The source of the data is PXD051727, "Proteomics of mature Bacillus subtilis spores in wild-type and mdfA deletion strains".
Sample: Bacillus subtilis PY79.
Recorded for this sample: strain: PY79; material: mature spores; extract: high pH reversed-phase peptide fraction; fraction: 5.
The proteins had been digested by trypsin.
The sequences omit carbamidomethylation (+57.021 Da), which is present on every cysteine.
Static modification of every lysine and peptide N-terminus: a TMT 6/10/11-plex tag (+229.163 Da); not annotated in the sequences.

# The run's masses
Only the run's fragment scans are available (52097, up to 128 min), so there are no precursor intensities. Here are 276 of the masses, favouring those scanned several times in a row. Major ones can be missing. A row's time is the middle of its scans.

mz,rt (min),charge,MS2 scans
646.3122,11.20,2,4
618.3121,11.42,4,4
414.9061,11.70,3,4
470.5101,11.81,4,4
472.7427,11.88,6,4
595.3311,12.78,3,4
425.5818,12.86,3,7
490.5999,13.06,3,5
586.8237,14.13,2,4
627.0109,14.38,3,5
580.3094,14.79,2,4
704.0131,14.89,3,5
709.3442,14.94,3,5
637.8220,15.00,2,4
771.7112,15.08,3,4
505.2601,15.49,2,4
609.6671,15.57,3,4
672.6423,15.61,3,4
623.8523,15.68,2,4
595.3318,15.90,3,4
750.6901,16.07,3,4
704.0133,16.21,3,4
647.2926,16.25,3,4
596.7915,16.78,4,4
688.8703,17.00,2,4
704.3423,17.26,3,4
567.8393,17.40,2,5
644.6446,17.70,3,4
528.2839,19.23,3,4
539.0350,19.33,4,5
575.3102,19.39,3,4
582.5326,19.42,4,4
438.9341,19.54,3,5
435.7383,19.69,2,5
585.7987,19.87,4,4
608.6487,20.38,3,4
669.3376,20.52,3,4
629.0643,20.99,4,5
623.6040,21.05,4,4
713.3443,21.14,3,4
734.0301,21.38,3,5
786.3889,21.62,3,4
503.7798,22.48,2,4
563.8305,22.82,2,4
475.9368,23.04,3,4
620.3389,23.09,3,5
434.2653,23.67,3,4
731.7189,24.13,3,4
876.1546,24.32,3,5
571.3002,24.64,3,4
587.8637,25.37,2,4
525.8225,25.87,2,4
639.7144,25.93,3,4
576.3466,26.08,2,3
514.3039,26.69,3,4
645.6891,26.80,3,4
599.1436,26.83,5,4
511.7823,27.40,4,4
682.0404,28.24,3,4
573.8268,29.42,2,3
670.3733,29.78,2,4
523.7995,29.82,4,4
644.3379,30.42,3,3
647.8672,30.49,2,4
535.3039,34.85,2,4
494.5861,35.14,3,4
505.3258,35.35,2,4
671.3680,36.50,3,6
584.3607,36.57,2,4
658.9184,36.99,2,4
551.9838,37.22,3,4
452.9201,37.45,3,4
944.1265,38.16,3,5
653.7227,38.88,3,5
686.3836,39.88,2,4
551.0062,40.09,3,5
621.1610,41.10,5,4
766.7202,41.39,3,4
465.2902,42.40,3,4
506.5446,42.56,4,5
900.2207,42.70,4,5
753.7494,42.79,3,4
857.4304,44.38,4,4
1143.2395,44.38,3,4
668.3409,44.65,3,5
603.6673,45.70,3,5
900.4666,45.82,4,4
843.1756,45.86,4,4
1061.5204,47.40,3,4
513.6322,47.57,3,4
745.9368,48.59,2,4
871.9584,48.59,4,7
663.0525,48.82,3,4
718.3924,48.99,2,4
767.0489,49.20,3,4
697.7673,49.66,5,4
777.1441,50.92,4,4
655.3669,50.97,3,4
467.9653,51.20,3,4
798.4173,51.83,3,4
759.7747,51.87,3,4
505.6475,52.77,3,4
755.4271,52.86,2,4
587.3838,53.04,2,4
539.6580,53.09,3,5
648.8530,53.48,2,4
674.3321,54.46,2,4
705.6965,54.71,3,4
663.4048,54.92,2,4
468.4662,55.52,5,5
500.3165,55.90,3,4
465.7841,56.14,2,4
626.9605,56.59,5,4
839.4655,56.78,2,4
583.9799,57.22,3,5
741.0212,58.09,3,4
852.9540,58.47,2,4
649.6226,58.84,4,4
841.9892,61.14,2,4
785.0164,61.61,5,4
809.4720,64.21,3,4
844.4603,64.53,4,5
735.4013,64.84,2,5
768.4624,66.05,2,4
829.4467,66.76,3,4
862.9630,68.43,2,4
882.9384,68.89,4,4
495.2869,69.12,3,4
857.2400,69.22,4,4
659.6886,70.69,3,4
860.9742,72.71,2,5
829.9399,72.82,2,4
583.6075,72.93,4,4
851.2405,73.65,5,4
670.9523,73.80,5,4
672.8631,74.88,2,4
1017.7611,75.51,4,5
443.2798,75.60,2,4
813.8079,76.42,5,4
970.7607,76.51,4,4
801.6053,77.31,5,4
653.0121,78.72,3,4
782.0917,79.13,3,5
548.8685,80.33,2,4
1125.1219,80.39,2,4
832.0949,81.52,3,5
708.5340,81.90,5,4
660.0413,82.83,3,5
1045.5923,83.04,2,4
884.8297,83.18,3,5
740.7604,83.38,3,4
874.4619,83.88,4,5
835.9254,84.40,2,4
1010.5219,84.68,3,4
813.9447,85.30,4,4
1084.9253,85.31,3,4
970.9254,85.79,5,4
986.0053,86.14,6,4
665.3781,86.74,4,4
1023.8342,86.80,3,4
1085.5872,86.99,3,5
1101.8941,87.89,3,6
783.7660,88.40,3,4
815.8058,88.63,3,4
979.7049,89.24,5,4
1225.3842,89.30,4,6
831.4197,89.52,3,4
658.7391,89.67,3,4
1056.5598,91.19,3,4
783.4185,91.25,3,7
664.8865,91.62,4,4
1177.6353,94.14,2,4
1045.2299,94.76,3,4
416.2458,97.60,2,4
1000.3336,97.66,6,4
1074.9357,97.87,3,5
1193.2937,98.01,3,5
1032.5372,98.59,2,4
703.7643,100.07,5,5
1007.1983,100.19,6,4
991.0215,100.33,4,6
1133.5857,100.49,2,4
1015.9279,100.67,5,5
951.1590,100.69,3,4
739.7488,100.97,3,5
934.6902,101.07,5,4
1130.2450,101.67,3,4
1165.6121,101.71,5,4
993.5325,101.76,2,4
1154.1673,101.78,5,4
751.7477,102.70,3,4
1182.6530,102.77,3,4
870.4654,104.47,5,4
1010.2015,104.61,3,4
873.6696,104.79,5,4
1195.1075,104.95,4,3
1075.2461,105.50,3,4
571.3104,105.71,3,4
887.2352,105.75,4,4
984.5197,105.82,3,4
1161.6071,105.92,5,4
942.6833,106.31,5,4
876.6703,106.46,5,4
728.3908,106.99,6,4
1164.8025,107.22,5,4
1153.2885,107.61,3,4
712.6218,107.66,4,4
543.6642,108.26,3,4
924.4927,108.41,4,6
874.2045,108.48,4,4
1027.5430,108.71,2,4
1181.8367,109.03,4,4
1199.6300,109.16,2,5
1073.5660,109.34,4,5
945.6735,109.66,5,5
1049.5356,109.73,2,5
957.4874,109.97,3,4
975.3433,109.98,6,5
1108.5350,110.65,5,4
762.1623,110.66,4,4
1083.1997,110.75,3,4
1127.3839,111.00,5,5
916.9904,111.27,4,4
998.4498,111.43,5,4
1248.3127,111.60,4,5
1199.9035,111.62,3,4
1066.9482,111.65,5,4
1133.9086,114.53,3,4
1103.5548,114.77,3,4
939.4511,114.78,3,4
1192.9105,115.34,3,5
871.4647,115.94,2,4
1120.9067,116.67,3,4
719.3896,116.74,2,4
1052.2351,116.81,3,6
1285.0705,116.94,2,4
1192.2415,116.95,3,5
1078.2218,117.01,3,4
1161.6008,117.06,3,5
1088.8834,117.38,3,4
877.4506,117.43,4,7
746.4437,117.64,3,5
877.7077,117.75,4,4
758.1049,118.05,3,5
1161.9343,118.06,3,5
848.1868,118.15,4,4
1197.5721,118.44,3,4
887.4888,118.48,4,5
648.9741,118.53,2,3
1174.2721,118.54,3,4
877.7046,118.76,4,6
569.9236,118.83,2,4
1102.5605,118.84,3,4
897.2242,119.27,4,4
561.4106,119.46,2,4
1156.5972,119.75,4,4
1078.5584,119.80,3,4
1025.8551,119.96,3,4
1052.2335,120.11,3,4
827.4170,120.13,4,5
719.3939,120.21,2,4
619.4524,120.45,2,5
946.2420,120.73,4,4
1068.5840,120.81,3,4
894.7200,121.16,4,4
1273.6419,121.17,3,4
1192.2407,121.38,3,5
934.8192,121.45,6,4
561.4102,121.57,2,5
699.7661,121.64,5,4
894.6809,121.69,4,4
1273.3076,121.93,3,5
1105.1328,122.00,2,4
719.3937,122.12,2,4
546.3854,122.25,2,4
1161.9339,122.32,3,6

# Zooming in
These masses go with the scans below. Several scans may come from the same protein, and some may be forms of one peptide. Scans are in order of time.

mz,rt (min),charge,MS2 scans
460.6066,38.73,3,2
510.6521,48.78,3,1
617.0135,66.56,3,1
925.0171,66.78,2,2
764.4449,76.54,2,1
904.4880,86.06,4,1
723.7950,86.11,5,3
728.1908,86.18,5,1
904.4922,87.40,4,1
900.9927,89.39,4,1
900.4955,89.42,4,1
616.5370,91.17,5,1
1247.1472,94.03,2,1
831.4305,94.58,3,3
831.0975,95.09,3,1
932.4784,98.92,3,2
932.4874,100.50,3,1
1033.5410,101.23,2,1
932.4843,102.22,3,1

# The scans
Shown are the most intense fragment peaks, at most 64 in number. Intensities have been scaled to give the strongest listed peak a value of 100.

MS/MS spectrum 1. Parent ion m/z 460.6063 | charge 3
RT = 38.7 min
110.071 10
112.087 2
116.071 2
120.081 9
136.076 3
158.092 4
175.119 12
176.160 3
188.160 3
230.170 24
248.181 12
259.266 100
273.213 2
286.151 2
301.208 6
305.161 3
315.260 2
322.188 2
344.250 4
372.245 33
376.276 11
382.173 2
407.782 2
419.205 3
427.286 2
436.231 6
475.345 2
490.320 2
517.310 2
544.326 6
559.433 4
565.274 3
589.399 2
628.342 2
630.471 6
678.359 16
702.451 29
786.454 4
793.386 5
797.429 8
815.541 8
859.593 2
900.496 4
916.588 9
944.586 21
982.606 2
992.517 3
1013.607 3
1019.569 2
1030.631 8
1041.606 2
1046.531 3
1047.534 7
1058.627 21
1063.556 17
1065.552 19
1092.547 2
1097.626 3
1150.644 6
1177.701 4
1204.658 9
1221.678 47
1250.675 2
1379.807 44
Fragment annotation: y1+ (175.119), y2+ (322.188), y3+ (436.231), y4+ (565.274), y5+ (678.359), y6+ (793.386), b2+ (702.451), b3+ (815.541), b4+ (944.586), b5+ (1058.627), y1-NH3+ (158.092), y2-NH3+ (305.161), y3-NH3+ (419.205), b5-NH3+ (1041.606), a1+ (559.433), a4+ (916.588), a5+ (1030.631), precursor+ (1379.807), immonium R-NH3 (112.087), immonium F (120.081), whole tag (230.170)
Best hit: KDLENFR (0.99)

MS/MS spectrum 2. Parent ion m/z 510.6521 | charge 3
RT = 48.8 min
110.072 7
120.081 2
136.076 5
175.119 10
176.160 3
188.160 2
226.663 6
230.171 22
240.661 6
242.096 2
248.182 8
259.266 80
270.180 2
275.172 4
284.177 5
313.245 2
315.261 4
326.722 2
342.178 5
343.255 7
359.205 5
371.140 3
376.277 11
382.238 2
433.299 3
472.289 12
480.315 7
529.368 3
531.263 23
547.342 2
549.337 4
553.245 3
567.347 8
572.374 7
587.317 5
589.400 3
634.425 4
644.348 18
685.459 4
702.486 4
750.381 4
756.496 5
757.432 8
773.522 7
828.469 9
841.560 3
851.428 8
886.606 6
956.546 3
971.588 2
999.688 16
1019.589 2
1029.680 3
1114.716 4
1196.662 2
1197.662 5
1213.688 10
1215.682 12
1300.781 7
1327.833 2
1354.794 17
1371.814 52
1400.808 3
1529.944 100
Fragment annotation: y1+ (175.119), y3+ (589.400), y4+ (702.486), y5+ (773.522), y6+ (886.606), y7+ (999.688), y8+ (1114.716), b3+ (531.263), b4+ (644.348), b5+ (757.432), b6+ (828.469), y3-NH3+ (572.374), y4-NH3+ (685.459), y5-NH3+ (756.496), precursor+ (1529.944), whole tag (230.171)
Best hit: GEDIIAIGKR (0.99)

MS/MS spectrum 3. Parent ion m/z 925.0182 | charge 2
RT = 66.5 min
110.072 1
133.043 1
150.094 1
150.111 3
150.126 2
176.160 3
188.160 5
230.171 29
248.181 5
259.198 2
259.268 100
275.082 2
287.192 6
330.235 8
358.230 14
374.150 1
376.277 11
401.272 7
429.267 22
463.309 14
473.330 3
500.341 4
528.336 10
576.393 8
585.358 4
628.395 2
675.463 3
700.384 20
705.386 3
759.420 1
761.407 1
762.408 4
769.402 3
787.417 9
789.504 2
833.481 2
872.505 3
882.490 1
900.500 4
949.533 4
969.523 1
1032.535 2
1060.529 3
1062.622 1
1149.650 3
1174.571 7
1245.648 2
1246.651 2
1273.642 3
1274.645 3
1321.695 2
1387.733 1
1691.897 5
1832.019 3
Fragment annotation: y1+ (376.277), y2+ (463.309), y3+ (576.393), y4+ (675.463), y5+ (789.504), y6+ (949.533), y7+ (1062.622), y8+ (1149.650), y10+ (1321.695), b1+ (287.192), b2+ (358.230), b3+ (429.267), b4+ (528.336), b5+ (585.358), b6+ (700.384), b7+ (787.417), b8+ (900.500), b9+ (1060.529), b10+ (1174.571), b11+ (1273.642), b7-H2O+ (769.402), b8-H2O+ (882.490), a1+ (259.198), a2+ (330.235), a3+ (401.272), a4+ (500.341), a7+ (759.420), a8+ (872.505), a9+ (1032.535), a11+ (1245.648), CN internal (275.082), CNV internal (374.150), immonium C(cam) (133.043), whole tag (230.171), a11+ 13C (1246.651), b11+ 13C (1274.645)
Best hit: GAAVGDSLCNVLSK (0.99)

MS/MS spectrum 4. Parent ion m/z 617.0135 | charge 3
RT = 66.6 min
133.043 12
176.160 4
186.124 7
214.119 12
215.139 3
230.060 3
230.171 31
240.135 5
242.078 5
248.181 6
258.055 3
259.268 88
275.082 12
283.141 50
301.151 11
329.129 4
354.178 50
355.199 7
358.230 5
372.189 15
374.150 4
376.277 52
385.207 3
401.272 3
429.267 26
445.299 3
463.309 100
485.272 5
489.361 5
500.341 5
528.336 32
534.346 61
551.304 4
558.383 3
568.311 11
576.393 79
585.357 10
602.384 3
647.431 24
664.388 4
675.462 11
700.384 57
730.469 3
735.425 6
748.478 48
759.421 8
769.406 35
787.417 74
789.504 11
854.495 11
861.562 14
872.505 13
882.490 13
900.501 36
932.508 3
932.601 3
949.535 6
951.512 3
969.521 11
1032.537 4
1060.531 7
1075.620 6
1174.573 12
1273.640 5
Same neutral mass as scan 3, in a different charge state and at about the same time. Recurring here: scan 3's b10+, b11+, y1+, y2+, y3+, y4+, y5+ and y6+.
Fragment annotation: y1+ (376.277), y2+ (463.309), y3+ (576.393), y4+ (675.462), y5+ (789.504), y6+ (949.535), b2+ (358.230), b3+ (429.267), b4+ (528.336), b5+ (585.357), b6+ (700.384), b7+ (787.417), b8+ (900.501), b9+ (1060.531), b10+ (1174.573), b11+ (1273.640), y2-H2O+ (445.299), y3-H2O+ (558.383), y6-NH3+ (932.508), b7-H2O+ (769.406), b8-H2O+ (882.490), a3+ (401.272), a4+ (500.341), a7+ (759.421), a8+ (872.505), a9+ (1032.537), NV-CO internal (186.124), NV internal (214.119), CN internal (275.082), CNV internal (374.150), immonium C(cam) (133.043), whole tag (230.171)
Best hit: GAAVGDSLCNVLSK (0.99)

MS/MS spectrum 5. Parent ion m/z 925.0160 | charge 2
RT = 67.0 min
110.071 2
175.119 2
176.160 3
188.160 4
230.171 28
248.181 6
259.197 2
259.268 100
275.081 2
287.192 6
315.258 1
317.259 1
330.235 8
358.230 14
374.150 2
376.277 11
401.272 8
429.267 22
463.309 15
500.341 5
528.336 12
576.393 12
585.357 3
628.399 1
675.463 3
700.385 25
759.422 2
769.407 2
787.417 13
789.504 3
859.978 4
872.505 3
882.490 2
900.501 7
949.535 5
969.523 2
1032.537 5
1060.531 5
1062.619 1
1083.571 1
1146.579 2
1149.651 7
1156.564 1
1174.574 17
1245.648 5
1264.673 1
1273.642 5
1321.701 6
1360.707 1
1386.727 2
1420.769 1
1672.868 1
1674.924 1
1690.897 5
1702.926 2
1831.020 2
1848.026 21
Same neutral mass as scan 4, in a different charge state and at about the same time. Shared peaks include that scan's b10+, b11+, y1+, y2+, y3+, y4+, y5+ and y6+.
Fragment annotation: y1+ (376.277), y2+ (463.309), y3+ (576.393), y4+ (675.463), y5+ (789.504), y6+ (949.535), y7+ (1062.619), y8+ (1149.651), y9+ (1264.673), y10+ (1321.701), y11+ (1420.769), b1+ (287.192), b2+ (358.230), b3+ (429.267), b4+ (528.336), b5+ (585.357), b6+ (700.385), b7+ (787.417), b8+ (900.501), b9+ (1060.531), b10+ (1174.574), b11+ (1273.642), b12+ (1386.727), b7-H2O+ (769.407), b8-H2O+ (882.490), b10-H2O+ (1156.564), a1+ (259.197), a2+ (330.235), a3+ (401.272), a4+ (500.341), a7+ (759.422), a8+ (872.505), a9+ (1032.537), a10+ (1146.579), a11+ (1245.648), CN internal (275.081), CNV internal (374.150), whole tag (230.171)
Best hit: GAAVGDSLCNVLSK (0.99)

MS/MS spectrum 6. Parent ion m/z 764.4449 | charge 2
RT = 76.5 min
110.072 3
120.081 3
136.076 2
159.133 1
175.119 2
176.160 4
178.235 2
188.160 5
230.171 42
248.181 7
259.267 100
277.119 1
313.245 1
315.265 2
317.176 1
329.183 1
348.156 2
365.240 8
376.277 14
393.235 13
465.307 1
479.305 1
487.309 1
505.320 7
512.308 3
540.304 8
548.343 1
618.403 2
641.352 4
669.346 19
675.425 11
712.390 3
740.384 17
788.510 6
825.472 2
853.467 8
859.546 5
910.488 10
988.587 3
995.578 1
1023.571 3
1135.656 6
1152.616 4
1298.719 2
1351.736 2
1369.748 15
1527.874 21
Fragment annotation: y1+ (376.277), y2+ (505.320), y3+ (618.403), y4+ (675.425), y5+ (788.510), y6+ (859.546), y7+ (988.587), y8+ (1135.656), b1+ (393.235), b2+ (540.304), b3+ (669.346), b4+ (740.384), b5+ (853.467), b6+ (910.488), b7+ (1023.571), b8+ (1152.616), y2-H2O+ (487.309), a1+ (365.240), a2+ (512.308), a3+ (641.352), a4+ (712.390), a5+ (825.472), a7+ (995.578), FE internal (277.119), FEA internal (348.156), immonium F (120.081), immonium Y (136.076), whole tag (230.171)
Best hit: YFEALGLEK (0.99)

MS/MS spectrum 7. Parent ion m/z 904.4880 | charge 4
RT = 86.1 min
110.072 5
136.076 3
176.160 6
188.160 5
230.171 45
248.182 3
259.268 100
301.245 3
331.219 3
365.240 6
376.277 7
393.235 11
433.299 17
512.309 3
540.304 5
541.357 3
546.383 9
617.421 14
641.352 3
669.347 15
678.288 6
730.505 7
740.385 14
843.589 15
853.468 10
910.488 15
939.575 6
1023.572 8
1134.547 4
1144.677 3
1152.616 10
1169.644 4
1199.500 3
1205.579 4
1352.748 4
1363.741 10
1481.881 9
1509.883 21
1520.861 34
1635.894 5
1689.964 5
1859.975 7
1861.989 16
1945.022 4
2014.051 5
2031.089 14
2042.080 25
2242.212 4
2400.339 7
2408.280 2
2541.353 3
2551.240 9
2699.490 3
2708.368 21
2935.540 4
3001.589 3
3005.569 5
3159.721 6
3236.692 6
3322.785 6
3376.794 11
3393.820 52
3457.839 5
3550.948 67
Compared with scan 6, this peptide measures about 2087.05 Da heavier. The peaks in common include that scan's b2+, b3+, b4+, b5+, b6+, b7+, b8+ and y1+.
Fragment annotation: y1+ (376.277), y2+ (433.299), y3+ (546.383), y4+ (617.421), y5+ (730.505), y6+ (843.589), y9+ (1144.677), y12+ (1520.861), y13+ (1635.894), y15+ (1861.989), b1+ (393.235), b2+ (540.304), b3+ (669.347), b4+ (740.385), b5+ (853.468), b6+ (910.488), b7+ (1023.572), b8+ (1152.616), b9+ (1509.883), y16-CH4SO+ (1945.022), y17-CH4SO+ (2042.080), b11-CH4SO+ (1689.964), b14-CH4SO+ (2031.089), b20-CH4SO+ (2708.368), b23-CH4SO+ (3005.569), a1+ (365.240), a2+ (512.309), a3+ (641.352), a9+ (1481.881), immonium Y (136.076), whole tag (230.171)
Best hit: YFEALGLEKPM(ox)PEDGYRGEDIIAIGK (0.99)

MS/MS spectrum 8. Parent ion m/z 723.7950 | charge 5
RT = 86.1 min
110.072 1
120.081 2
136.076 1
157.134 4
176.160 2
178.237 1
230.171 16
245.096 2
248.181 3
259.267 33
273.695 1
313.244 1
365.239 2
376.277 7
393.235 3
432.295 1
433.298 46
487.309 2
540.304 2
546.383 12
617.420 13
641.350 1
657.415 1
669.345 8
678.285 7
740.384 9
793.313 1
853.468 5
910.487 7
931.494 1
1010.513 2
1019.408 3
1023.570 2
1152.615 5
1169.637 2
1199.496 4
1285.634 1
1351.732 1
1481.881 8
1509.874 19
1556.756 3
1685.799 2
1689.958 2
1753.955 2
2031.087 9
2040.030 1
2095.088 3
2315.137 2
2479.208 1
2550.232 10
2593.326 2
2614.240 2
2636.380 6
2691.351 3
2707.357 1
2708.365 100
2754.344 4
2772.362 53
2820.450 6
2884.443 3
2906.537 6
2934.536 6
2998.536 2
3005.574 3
Same neutral mass as scan 7, at another charge and at about the same time. Recurring here: that scan's b6+, b7+, b8+, b9+, y1+, y2+, y3+ and y4+.
Fragment annotation: y1+ (376.277), y2+ (433.298), y3+ (546.383), y3++ (273.695), y4+ (617.420), y15++ (931.494), b1+ (393.235), b2+ (540.304), b3+ (669.345), b4+ (740.384), b5+ (853.468), b6+ (910.487), b7+ (1023.570), b8+ (1152.615), b9+ (1509.874), b11+ (1753.955), b14+ (2095.088), b20+ (2772.362), b22+ (2998.536), b11-CH4SO+ (1689.958), b14-CH4SO+ (2031.087), b19-CH4SO+ (2593.326), b20-CH4SO+ (2708.365), b20-H2O+ (2754.344), b22-CH4SO+ (2934.536), b23-CH4SO+ (3005.574), a1+ (365.239), a3+ (641.350), a9+ (1481.881), PM(ox) internal (245.096), EK internal (487.309), GLEK internal (657.415), immonium F (120.081), immonium Y (136.076), whole tag (230.171)
Best hit: YFEALGLEKPM(ox)PEDGYRGEDIIAIGK (0.99)

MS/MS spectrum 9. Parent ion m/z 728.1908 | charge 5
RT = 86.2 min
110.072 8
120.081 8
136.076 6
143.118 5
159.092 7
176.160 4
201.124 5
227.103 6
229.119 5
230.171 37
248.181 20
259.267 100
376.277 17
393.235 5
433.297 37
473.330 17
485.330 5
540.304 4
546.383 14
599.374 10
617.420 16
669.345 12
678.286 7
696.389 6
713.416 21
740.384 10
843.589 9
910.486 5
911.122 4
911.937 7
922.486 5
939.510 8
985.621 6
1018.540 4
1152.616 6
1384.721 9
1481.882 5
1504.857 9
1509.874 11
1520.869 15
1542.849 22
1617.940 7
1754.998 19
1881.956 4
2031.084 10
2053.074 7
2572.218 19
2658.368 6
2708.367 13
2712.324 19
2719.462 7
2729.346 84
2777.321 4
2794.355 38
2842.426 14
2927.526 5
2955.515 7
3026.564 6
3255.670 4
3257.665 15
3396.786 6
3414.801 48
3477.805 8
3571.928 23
Compared with scan 8, this peptide measures about 21.98 Da heavier. The peaks in common include that scan's b4+, b6+, b8+, b9+, y1+, y2+, y3+ and y4+. Moved by the same mass: scan 8's b20+ to 2794.355.
Fragment annotation: y1+ (376.277), y2+ (433.297), y3+ (546.383), y4+ (617.420), y6+ (843.589), y12+ (1542.849), b1+ (393.235), b2+ (540.304), b3+ (669.345), b4+ (740.384), b6+ (910.486), b8+ (1152.616), b9+ (1509.874), b20+ (2794.355), b14-CH4SO+ (2031.084), b20-NH3+ (2777.321), a9+ (1481.882), immonium F (120.081), immonium Y (136.076), whole tag (230.171)
Best hit: YFEALGLEKPM(ox)PEDGYRGEDIIAIGK with a sodium ion in place of a proton (+21.982 Da); the site is not settled (0.85)

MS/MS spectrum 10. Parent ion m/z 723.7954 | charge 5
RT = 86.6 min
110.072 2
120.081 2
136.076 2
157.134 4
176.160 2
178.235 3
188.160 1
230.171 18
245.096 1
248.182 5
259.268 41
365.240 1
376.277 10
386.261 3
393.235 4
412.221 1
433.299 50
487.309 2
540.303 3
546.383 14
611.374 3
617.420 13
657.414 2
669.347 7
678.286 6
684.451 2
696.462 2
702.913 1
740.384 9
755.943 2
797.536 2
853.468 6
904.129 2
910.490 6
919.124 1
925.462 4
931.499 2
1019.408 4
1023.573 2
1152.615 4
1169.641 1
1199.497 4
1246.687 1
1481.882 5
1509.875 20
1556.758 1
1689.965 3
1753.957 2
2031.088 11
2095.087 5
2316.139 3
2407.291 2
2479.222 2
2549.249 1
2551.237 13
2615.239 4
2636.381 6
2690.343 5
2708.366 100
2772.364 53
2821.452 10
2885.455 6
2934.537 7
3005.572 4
Same precursor as scan 8 and at about the same time. Recurring here: that scan's b11+, b14+, b20+, y1+, y2+, y3+, y4+ and y15++.
Fragment annotation: y1+ (376.277), y2+ (433.299), y3+ (546.383), y4+ (617.420), y15++ (931.499), b1+ (393.235), b2+ (540.303), b3+ (669.347), b4+ (740.384), b5+ (853.468), b6+ (910.490), b7+ (1023.573), b8+ (1152.615), b9+ (1509.875), b11+ (1753.957), b14+ (2095.087), b20+ (2772.364), b21+ (2885.455), b11-CH4SO+ (1689.965), b14-CH4SO+ (2031.088), b17-CH4SO+ (2407.291), b20-CH4SO+ (2708.366), b21-CH4SO+ (2821.452), b22-CH4SO+ (2934.537), b23-CH4SO+ (3005.572), a1+ (365.240), a9+ (1481.882), PM(ox) internal (245.096), EK internal (487.309), GLEK internal (657.414), immonium F (120.081), immonium Y (136.076), whole tag (230.171)
Best hit: YFEALGLEKPM(ox)PEDGYRGEDIIAIGK (0.99)

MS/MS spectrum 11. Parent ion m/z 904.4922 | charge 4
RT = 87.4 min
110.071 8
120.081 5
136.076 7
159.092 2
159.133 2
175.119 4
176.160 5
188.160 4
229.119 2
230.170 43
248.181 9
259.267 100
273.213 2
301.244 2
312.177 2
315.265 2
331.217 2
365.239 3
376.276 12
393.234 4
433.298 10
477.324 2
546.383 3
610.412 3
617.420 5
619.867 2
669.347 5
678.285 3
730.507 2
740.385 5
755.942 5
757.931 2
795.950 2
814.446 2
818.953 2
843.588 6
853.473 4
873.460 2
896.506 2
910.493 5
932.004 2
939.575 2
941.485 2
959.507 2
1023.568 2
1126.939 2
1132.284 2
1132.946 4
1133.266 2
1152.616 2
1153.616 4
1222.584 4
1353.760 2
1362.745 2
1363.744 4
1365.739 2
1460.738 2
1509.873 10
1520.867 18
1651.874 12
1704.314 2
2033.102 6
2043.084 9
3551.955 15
Same neutral mass as scan 10, at another charge. The peaks in common include that scan's b6+, b7+, b8+, b9+, y1+, y2+, y3+ and y4+.
Fragment annotation: y1+ (376.276), y2+ (433.298), y3+ (546.383), y4+ (617.420), y5+ (730.507), y6+ (843.588), y12+ (1520.867), b1+ (393.234), b3+ (669.347), b4+ (740.385), b5+ (853.473), b6+ (910.493), b7+ (1023.568), b8+ (1152.616), b9+ (1509.873), a1+ (365.239), immonium F (120.081), immonium Y (136.076), whole tag (230.170)
Best hit: YFEALGLEKPM(ox)PEDGYRGEDIIAIGK (0.99)

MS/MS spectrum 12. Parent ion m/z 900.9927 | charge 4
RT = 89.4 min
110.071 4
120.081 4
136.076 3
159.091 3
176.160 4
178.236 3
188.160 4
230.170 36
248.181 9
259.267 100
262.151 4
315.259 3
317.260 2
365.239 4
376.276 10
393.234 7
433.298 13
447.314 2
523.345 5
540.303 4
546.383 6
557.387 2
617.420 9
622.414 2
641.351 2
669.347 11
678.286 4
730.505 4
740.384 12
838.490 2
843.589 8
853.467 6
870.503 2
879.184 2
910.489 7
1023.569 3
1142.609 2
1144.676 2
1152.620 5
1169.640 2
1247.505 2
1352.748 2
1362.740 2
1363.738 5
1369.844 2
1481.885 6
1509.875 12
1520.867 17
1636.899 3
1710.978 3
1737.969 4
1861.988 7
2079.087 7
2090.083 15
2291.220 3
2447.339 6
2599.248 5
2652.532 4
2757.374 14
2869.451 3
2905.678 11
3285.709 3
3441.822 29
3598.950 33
Fragment annotation: y1+ (376.276), y2+ (433.298), y3+ (546.383), y4+ (617.420), y5+ (730.505), y6+ (843.589), y9+ (1144.676), y12+ (1520.867), y15+ (1861.988), y17+ (2090.083), y18+ (2447.339), b1+ (393.234), b2+ (540.303), b3+ (669.347), b4+ (740.384), b5+ (853.467), b6+ (910.489), b7+ (1023.569), b8+ (1152.620), b9+ (1509.875), b11+ (1737.969), b14+ (2079.087), b21+ (2869.451), a1+ (365.239), a3+ (641.351), a9+ (1481.885), precursor+ (3598.950), immonium F (120.081), immonium Y (136.076), whole tag (230.170)
Best hit: YFEALGLEKPMPEDGYRGEDIIAIGK isolated at M+2 (0.99)

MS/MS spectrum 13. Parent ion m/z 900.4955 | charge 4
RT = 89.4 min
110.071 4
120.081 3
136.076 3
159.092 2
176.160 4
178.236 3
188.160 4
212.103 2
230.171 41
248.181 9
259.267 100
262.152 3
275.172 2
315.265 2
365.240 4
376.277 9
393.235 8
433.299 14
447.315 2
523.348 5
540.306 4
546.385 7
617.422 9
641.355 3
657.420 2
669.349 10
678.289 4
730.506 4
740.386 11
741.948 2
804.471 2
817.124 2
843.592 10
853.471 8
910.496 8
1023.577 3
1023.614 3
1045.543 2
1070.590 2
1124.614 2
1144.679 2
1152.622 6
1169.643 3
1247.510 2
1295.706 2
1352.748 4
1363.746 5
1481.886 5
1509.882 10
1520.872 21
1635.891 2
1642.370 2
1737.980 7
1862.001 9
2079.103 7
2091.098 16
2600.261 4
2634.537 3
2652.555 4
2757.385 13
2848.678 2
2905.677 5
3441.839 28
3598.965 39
Relative to scan 7, the neutral mass is about 15.97 Da lighter. Recurring here: that scan's y3+, y4+, y5+, y6+, y9+, y12+, y13+ and y15+.
Fragment annotation: y1+ (376.277), y2+ (433.299), y3+ (546.385), y4+ (617.422), y5+ (730.506), y6+ (843.592), y9+ (1144.679), y12+ (1520.872), y13+ (1635.891), y15+ (1862.001), y17++ (1045.543), b1+ (393.235), b2+ (540.306), b3+ (669.349), b4+ (740.386), b5+ (853.471), b6+ (910.496), b7+ (1023.577), b8+ (1152.622), b9+ (1509.882), b11+ (1737.980), b14+ (2079.103), a1+ (365.240), a3+ (641.355), a9+ (1481.886), precursor+ (3598.965), GLEK internal (657.420), immonium F (120.081), immonium Y (136.076), whole tag (230.171)
Best hit: YFEALGLEKPMPEDGYRGEDIIAIGK (0.99)

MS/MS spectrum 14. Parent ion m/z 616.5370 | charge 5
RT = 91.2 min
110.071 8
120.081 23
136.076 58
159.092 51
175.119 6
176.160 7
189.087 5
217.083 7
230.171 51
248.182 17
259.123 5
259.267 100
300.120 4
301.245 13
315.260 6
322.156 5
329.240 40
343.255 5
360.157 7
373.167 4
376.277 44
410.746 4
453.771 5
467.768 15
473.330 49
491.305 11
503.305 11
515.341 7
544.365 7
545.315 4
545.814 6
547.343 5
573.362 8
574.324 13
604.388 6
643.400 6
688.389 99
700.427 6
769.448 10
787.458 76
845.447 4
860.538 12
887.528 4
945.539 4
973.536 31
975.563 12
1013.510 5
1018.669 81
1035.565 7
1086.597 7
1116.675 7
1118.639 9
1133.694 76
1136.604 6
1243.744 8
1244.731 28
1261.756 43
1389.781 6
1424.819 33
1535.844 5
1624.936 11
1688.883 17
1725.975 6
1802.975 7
Fragment annotation: y1+ (376.277), y2+ (491.305), y3+ (604.388), y5+ (1018.669), y6+ (1133.694), y7+ (1261.756), y8+ (1424.819), y10+ (1624.936), y11+ (1725.975), b1+ (329.240), b3+ (573.362), b4+ (688.389), b5+ (787.458), b6+ (973.536), b7+ (1136.604), y6-NH3+ (1116.675), y7-H2O+ (1243.744), y7-NH3+ (1244.731), a1+ (301.245), a6+ (945.539), TS internal (189.087), SE internal (217.083), PFD internal (360.157), N(deam)GKI internal (643.400), immonium F (120.081), immonium Y (136.076), immonium W (159.092), whole tag (230.171)
Best hit: VPFDVWYSETSLYQN(deam)GKIDK isolated at M+1 (0.90)

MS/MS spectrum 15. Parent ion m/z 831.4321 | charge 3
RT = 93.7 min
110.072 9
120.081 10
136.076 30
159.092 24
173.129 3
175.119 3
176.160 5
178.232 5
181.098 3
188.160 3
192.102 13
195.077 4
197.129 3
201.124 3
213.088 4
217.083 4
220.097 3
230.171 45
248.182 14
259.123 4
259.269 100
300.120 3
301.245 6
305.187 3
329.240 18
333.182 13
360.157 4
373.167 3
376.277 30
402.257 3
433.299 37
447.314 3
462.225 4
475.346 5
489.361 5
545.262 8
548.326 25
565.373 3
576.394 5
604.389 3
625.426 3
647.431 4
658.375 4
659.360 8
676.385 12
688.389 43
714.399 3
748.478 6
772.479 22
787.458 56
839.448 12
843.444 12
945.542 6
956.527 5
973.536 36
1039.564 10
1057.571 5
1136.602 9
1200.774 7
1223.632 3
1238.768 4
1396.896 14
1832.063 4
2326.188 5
Fragment annotation: y1+ (376.277), y2+ (433.299), y3+ (548.326), y4+ (676.385), y5+ (839.448), y7+ (1039.564), b1+ (329.240), b4+ (688.389), b5+ (787.458), b6+ (973.536), b7+ (1136.602), b8+ (1223.632), y4-H2O+ (658.375), y4-NH3+ (659.360), a1+ (301.245), a6+ (945.542), SL-CO internal (173.129), SL internal (201.124), SE internal (217.083), PFD internal (360.157), immonium F (120.081), immonium Y (136.076), immonium W (159.092), whole tag (230.171)
Best hit: VPFDVWYSETSLYQN(deam)GK (0.99)

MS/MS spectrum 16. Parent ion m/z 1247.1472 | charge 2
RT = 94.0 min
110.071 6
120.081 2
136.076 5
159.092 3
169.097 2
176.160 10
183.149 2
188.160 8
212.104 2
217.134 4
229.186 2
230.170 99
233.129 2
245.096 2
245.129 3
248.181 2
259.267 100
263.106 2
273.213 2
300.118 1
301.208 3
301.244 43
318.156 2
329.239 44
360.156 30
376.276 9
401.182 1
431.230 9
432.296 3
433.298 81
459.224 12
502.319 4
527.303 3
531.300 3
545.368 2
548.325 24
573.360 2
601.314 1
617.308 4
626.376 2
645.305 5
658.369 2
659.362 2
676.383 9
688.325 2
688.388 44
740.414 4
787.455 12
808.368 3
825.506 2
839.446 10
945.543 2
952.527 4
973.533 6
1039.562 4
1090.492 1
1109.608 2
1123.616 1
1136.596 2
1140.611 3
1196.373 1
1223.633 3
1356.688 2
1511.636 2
Fragment annotation: y1+ (376.276), y2+ (433.298), y3+ (548.325), y4+ (676.383), y5+ (839.446), y6+ (952.527), y7+ (1039.562), y8+ (1140.611), y10+ (1356.688), b1+ (329.239), b3+ (573.360), b4+ (688.388), b5+ (787.455), b6+ (973.533), b7+ (1136.596), b8+ (1223.633), y3-NH3+ (531.300), y4-H2O+ (658.369), y4-NH3+ (659.362), a1+ (301.244), a3+ (545.368), a6+ (945.543), PF-CO internal (217.134), PF internal (245.129), PFD internal (360.156), DVW internal (401.182), PFDV internal (459.224), PFDVW internal (645.305), PFDVWY internal (808.368), immonium F (120.081), immonium Y (136.076), immonium W (159.092), whole tag (230.170)
Best hit: VPFDVWYSETSLYQN(deam)GK isolated at M+1 (0.90)

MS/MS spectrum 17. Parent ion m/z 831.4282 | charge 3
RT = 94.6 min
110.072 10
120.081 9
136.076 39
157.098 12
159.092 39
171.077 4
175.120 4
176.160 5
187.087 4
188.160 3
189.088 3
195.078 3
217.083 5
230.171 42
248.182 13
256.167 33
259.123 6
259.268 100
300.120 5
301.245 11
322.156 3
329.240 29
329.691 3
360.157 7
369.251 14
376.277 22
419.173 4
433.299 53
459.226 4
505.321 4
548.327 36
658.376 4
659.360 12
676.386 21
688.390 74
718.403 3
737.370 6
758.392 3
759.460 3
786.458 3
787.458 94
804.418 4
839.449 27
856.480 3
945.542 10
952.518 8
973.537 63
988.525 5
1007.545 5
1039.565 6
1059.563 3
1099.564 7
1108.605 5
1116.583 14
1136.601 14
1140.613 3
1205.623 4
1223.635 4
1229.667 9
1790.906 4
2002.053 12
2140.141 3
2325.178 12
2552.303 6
Same precursor as scan 15. Shared peaks include scan 15's b7+, b8+, y1+, y2+, y3+, y4+, y5+ and y7+.
Fragment annotation: y1+ (376.277), y2+ (433.299), y3+ (548.327), y4+ (676.386), y5+ (839.449), y7+ (1039.565), y8+ (1140.613), b1+ (329.240), b4+ (688.390), b5+ (787.458), b6+ (973.537), b7+ (1136.601), b8+ (1223.635), y4-H2O+ (658.376), y4-NH3+ (659.360), b8-H2O+ (1205.623), a1+ (301.245), a5+ (759.460), a6+ (945.542), a7+ (1108.605), TS-H2O internal (171.077), TS internal (189.088), SE internal (217.083), PFD internal (360.157), PFDV internal (459.226), immonium F (120.081), immonium Y (136.076), immonium W (159.092), whole tag (230.171)
Best hit: VPFDVWYSETSLYQN(deam)GK (0.99)

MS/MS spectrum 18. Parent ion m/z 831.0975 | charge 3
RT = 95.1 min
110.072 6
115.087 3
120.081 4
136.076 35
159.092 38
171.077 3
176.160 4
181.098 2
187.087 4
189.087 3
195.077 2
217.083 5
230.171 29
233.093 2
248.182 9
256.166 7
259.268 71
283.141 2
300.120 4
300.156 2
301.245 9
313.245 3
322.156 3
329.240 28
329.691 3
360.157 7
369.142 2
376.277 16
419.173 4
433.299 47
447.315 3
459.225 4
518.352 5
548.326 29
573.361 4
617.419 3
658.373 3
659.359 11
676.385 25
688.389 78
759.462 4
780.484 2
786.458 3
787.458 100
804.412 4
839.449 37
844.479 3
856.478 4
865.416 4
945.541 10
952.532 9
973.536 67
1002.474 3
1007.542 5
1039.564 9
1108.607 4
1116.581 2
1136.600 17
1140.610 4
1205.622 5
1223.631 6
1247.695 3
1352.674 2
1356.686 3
Compared with scan 17, the neutral mass is about 0.99 Da lighter. The peaks in common include scan 17's b1+, b4+, b5+, b6+, b7+, b8+, y1+ and y2+.
Fragment annotation: y1+ (376.277), y2+ (433.299), b1+ (329.240), b3+ (573.361), b4+ (688.389), b5+ (787.458), b6+ (973.536), b7+ (1136.600), b8+ (1223.631), b9+ (1352.674), y4-NH3+ (658.373), y4-NH3++ (329.691), b8-H2O+ (1205.622), a1+ (301.245), a5+ (759.462), a6+ (945.541), a7+ (1108.607), TS-H2O internal (171.077), TS internal (189.087), SE internal (217.083), PFD internal (360.157), PFDV internal (459.225), immonium F (120.081), immonium Y (136.076), immonium W (159.092), whole tag (230.171)
Best hit: VPFDVWYSETSLYQNGK (0.90)

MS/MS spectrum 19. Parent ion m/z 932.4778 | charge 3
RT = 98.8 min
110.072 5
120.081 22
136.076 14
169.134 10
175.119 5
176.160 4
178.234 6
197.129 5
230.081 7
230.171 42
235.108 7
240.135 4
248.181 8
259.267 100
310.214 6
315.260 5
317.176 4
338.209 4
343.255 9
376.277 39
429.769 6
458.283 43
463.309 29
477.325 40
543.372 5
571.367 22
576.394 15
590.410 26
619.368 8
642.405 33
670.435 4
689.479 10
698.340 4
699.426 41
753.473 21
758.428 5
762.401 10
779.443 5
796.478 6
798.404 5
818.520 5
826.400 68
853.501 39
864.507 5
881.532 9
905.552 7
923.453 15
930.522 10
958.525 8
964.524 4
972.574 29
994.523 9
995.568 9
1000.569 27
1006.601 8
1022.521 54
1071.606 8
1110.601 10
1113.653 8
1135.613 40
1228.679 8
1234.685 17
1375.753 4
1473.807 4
Fragment annotation: y1+ (376.277), y2+ (477.325), y3+ (590.410), y4+ (753.473), y5+ (881.532), y6+ (995.568), y7+ (1110.601), b1+ (343.255), b2+ (458.283), b3+ (571.367), b4+ (642.405), b5+ (699.426), b6+ (796.478), b7+ (853.501), b8+ (1000.569), b9+ (1113.653), b10+ (1228.679), b11+ (1375.753), y5-NH3+ (864.507), a1+ (315.260), a3+ (543.372), a8+ (972.574), immonium F (120.081), immonium Y (136.076), whole tag (230.171)
Best hit: LDIAGPGFIN(deam)FYM(ox)N(deam)NQYLTK (0.75); alternatively LDIAGPGFIN(deam)FYM(ox)NN(deam)QYLTK (0.20)
The doubt is over which residue is modified.

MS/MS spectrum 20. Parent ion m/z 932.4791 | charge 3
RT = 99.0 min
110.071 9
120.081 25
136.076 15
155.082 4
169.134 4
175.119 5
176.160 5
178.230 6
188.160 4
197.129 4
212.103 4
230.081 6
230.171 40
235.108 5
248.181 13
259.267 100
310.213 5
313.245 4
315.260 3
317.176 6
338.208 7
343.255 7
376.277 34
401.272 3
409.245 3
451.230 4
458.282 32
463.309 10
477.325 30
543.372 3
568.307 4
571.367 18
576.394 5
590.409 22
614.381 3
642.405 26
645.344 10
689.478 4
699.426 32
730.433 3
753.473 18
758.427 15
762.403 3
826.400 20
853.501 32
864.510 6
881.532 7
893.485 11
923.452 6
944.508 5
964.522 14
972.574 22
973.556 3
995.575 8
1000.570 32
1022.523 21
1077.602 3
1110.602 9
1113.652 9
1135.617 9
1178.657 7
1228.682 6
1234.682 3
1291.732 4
Fragment annotation: y1+ (376.277), y2+ (477.325), y3+ (590.409), y4+ (753.473), y5+ (881.532), y6+ (995.575), y7+ (1110.602), b1+ (343.255), b2+ (458.282), b3+ (571.367), b4+ (642.405), b5+ (699.426), b7+ (853.501), b8+ (1000.570), b9+ (1113.652), b10+ (1228.682), y5-NH3+ (864.510), a1+ (315.260), a3+ (543.372), a8+ (972.574), GP internal (155.082), GPG internal (212.103), immonium F (120.081), immonium Y (136.076), whole tag (230.171)
Best hit: LDIAGPGFIN(deam)FYM(ox)N(deam)NQYLTK (0.90); alternatively LDIAGPGFIN(deam)FYM(ox)NN(deam)QYLTK (0.05)
The doubt is over which residue is modified.

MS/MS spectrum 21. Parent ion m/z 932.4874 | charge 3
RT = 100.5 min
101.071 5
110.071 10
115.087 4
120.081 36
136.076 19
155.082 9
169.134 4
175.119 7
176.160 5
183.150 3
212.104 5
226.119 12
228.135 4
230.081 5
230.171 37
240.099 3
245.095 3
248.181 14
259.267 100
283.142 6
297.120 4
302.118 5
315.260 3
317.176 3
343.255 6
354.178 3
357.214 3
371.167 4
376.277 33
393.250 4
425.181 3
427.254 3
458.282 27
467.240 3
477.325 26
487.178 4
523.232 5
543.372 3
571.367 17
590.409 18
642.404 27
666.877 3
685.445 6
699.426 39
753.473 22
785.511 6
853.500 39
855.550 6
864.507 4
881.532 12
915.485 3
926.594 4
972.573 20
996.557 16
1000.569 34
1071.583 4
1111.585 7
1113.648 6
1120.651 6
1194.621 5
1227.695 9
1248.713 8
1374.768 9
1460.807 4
Same precursor as scan 20. A modification may sit on another residue here, which would move the fragments between the two sites. Shared peaks include scan 20's b7+, b8+, b9+, y1+, y2+, y3+, y4+ and y5+.
Fragment annotation: y1+ (376.277), y2+ (477.325), y3+ (590.409), y4+ (753.473), y5+ (881.532), y6+ (996.557), y7+ (1111.585), b1+ (343.255), b2+ (458.282), b3+ (571.367), b4+ (642.404), b5+ (699.426), b7+ (853.500), b8+ (1000.569), b9+ (1113.648), b10+ (1227.695), b11+ (1374.768), y5-NH3+ (864.507), y8-CH4SO+ (1194.621), a1+ (315.260), a3+ (543.372), a8+ (972.573), GP internal (155.082), GPG internal (212.104), AGP internal (226.119), IN internal (228.135), AGPG internal (283.142), NFY internal (425.181), immonium Q (101.071), immonium F (120.081), immonium Y (136.076), whole tag (230.171)
Best hit: LDIAGPGFINFYM(ox)N(deam)N(deam)QYLTK (0.95)

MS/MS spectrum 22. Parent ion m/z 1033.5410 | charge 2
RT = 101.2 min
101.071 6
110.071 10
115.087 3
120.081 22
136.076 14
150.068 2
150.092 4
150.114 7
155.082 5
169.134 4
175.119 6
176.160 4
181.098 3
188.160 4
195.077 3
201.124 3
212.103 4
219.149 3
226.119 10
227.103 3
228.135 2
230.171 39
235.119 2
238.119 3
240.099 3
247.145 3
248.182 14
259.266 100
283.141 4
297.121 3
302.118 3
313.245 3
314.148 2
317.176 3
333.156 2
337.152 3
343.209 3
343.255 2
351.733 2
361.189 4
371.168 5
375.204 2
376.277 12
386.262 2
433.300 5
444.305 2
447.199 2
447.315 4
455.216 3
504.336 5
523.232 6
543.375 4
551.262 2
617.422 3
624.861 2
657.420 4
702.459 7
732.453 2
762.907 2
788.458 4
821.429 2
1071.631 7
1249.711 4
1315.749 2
Fragment annotation: no ion series assigned
Best hit: not identified

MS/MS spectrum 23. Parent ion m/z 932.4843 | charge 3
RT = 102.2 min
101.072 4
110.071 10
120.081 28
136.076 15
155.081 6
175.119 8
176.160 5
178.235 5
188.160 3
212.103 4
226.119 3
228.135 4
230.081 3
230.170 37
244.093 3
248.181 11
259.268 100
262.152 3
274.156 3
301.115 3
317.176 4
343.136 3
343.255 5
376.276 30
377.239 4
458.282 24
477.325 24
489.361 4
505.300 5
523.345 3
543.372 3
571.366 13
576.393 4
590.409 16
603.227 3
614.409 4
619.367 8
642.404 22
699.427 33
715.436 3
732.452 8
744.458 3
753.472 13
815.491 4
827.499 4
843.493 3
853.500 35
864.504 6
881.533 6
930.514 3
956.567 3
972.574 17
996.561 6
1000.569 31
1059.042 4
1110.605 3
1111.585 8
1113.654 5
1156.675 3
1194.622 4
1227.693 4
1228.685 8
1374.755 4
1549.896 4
Same precursor as scan 21, but 2 min later. Shared peaks include scan 21's b11+, y1+, y2+, y3+, y4+, y5+, y6+ and y7+.
Fragment annotation: y1+ (376.276), y2+ (477.325), y3+ (590.409), y4+ (753.472), y4++ (377.239), y5+ (881.533), y6+ (996.561), y7+ (1111.585), b1+ (343.255), b2+ (458.282), b3+ (571.366), b4+ (642.404), b5+ (699.427), b7+ (853.500), b8+ (1000.569), b9+ (1113.654), b10+ (1227.693), b11+ (1374.755), y5-NH3+ (864.504), y8-CH4SO+ (1194.622), a3+ (543.372), a4+ (614.409), a8+ (972.574), GP internal (155.081), GPG internal (212.103), AGP internal (226.119), IN internal (228.135), N(deam)Q internal (244.093), immonium Q (101.072), immonium F (120.081), immonium Y (136.076), whole tag (230.170)
Best hit: LDIAGPGFINFYM(ox)N(deam)N(deam)QYLTK (0.85); alternatively LDIAGPGFIN(deam)FYM(ox)NN(deam)QYLTK (0.05); alternatively LDIAGPGFINFYM(ox)NN(deam)QYLTK isolated at M+1 (0.05)

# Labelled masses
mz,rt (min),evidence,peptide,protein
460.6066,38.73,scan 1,KDLENFR,argS
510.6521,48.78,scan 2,GEDIIAIGKR,argS
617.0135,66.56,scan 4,GAAVGDSLCNVLSK,argS
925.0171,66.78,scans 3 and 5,GAAVGDSLCNVLSK,argS
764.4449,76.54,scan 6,YFEALGLEK,argS
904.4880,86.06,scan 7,YFEALGLEKPM(ox)PEDGYRGEDIIAIGK,argS
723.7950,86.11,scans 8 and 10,YFEALGLEKPM(ox)PEDGYRGEDIIAIGK,argS
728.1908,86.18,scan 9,YFEALGLEKPM(ox)PEDGYRGEDIIAIGK with a sodium ion in place of a proton (+21.982 Da); the site is not settled,argS
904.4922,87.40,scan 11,YFEALGLEKPM(ox)PEDGYRGEDIIAIGK,argS
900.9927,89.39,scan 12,YFEALGLEKPMPEDGYRGEDIIAIGK isolated at M+2,argS
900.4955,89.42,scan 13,YFEALGLEKPMPEDGYRGEDIIAIGK,argS
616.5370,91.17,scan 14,VPFDVWYSETSLYQN(deam)GKIDK isolated at M+1,argS
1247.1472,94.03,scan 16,VPFDVWYSETSLYQN(deam)GK isolated at M+1,argS
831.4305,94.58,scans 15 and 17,VPFDVWYSETSLYQN(deam)GK,argS
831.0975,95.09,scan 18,VPFDVWYSETSLYQNGK,argS
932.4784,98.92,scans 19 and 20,LDIAGPGFIN(deam)FYM(ox)N(deam)NQYLTK (site uncertain),argS
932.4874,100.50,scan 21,LDIAGPGFINFYM(ox)N(deam)N(deam)QYLTK,argS
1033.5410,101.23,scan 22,unknown,-
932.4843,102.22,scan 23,LDIAGPGFINFYM(ox)N(deam)N(deam)QYLTK (modification uncertain),argS

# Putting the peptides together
- Scans 1, 2, 3, 4, 5, 6, 7, 8, 9, 10, 11, 12, 13, 14, 15, 16, 17, 18, 19, 20, 21 and 23: 8 peptides of Arginine--tRNA ligase (argS, P46906). These scans cover residues 83-102, 145-158, 187-213 and 248-274 of its 556 residues.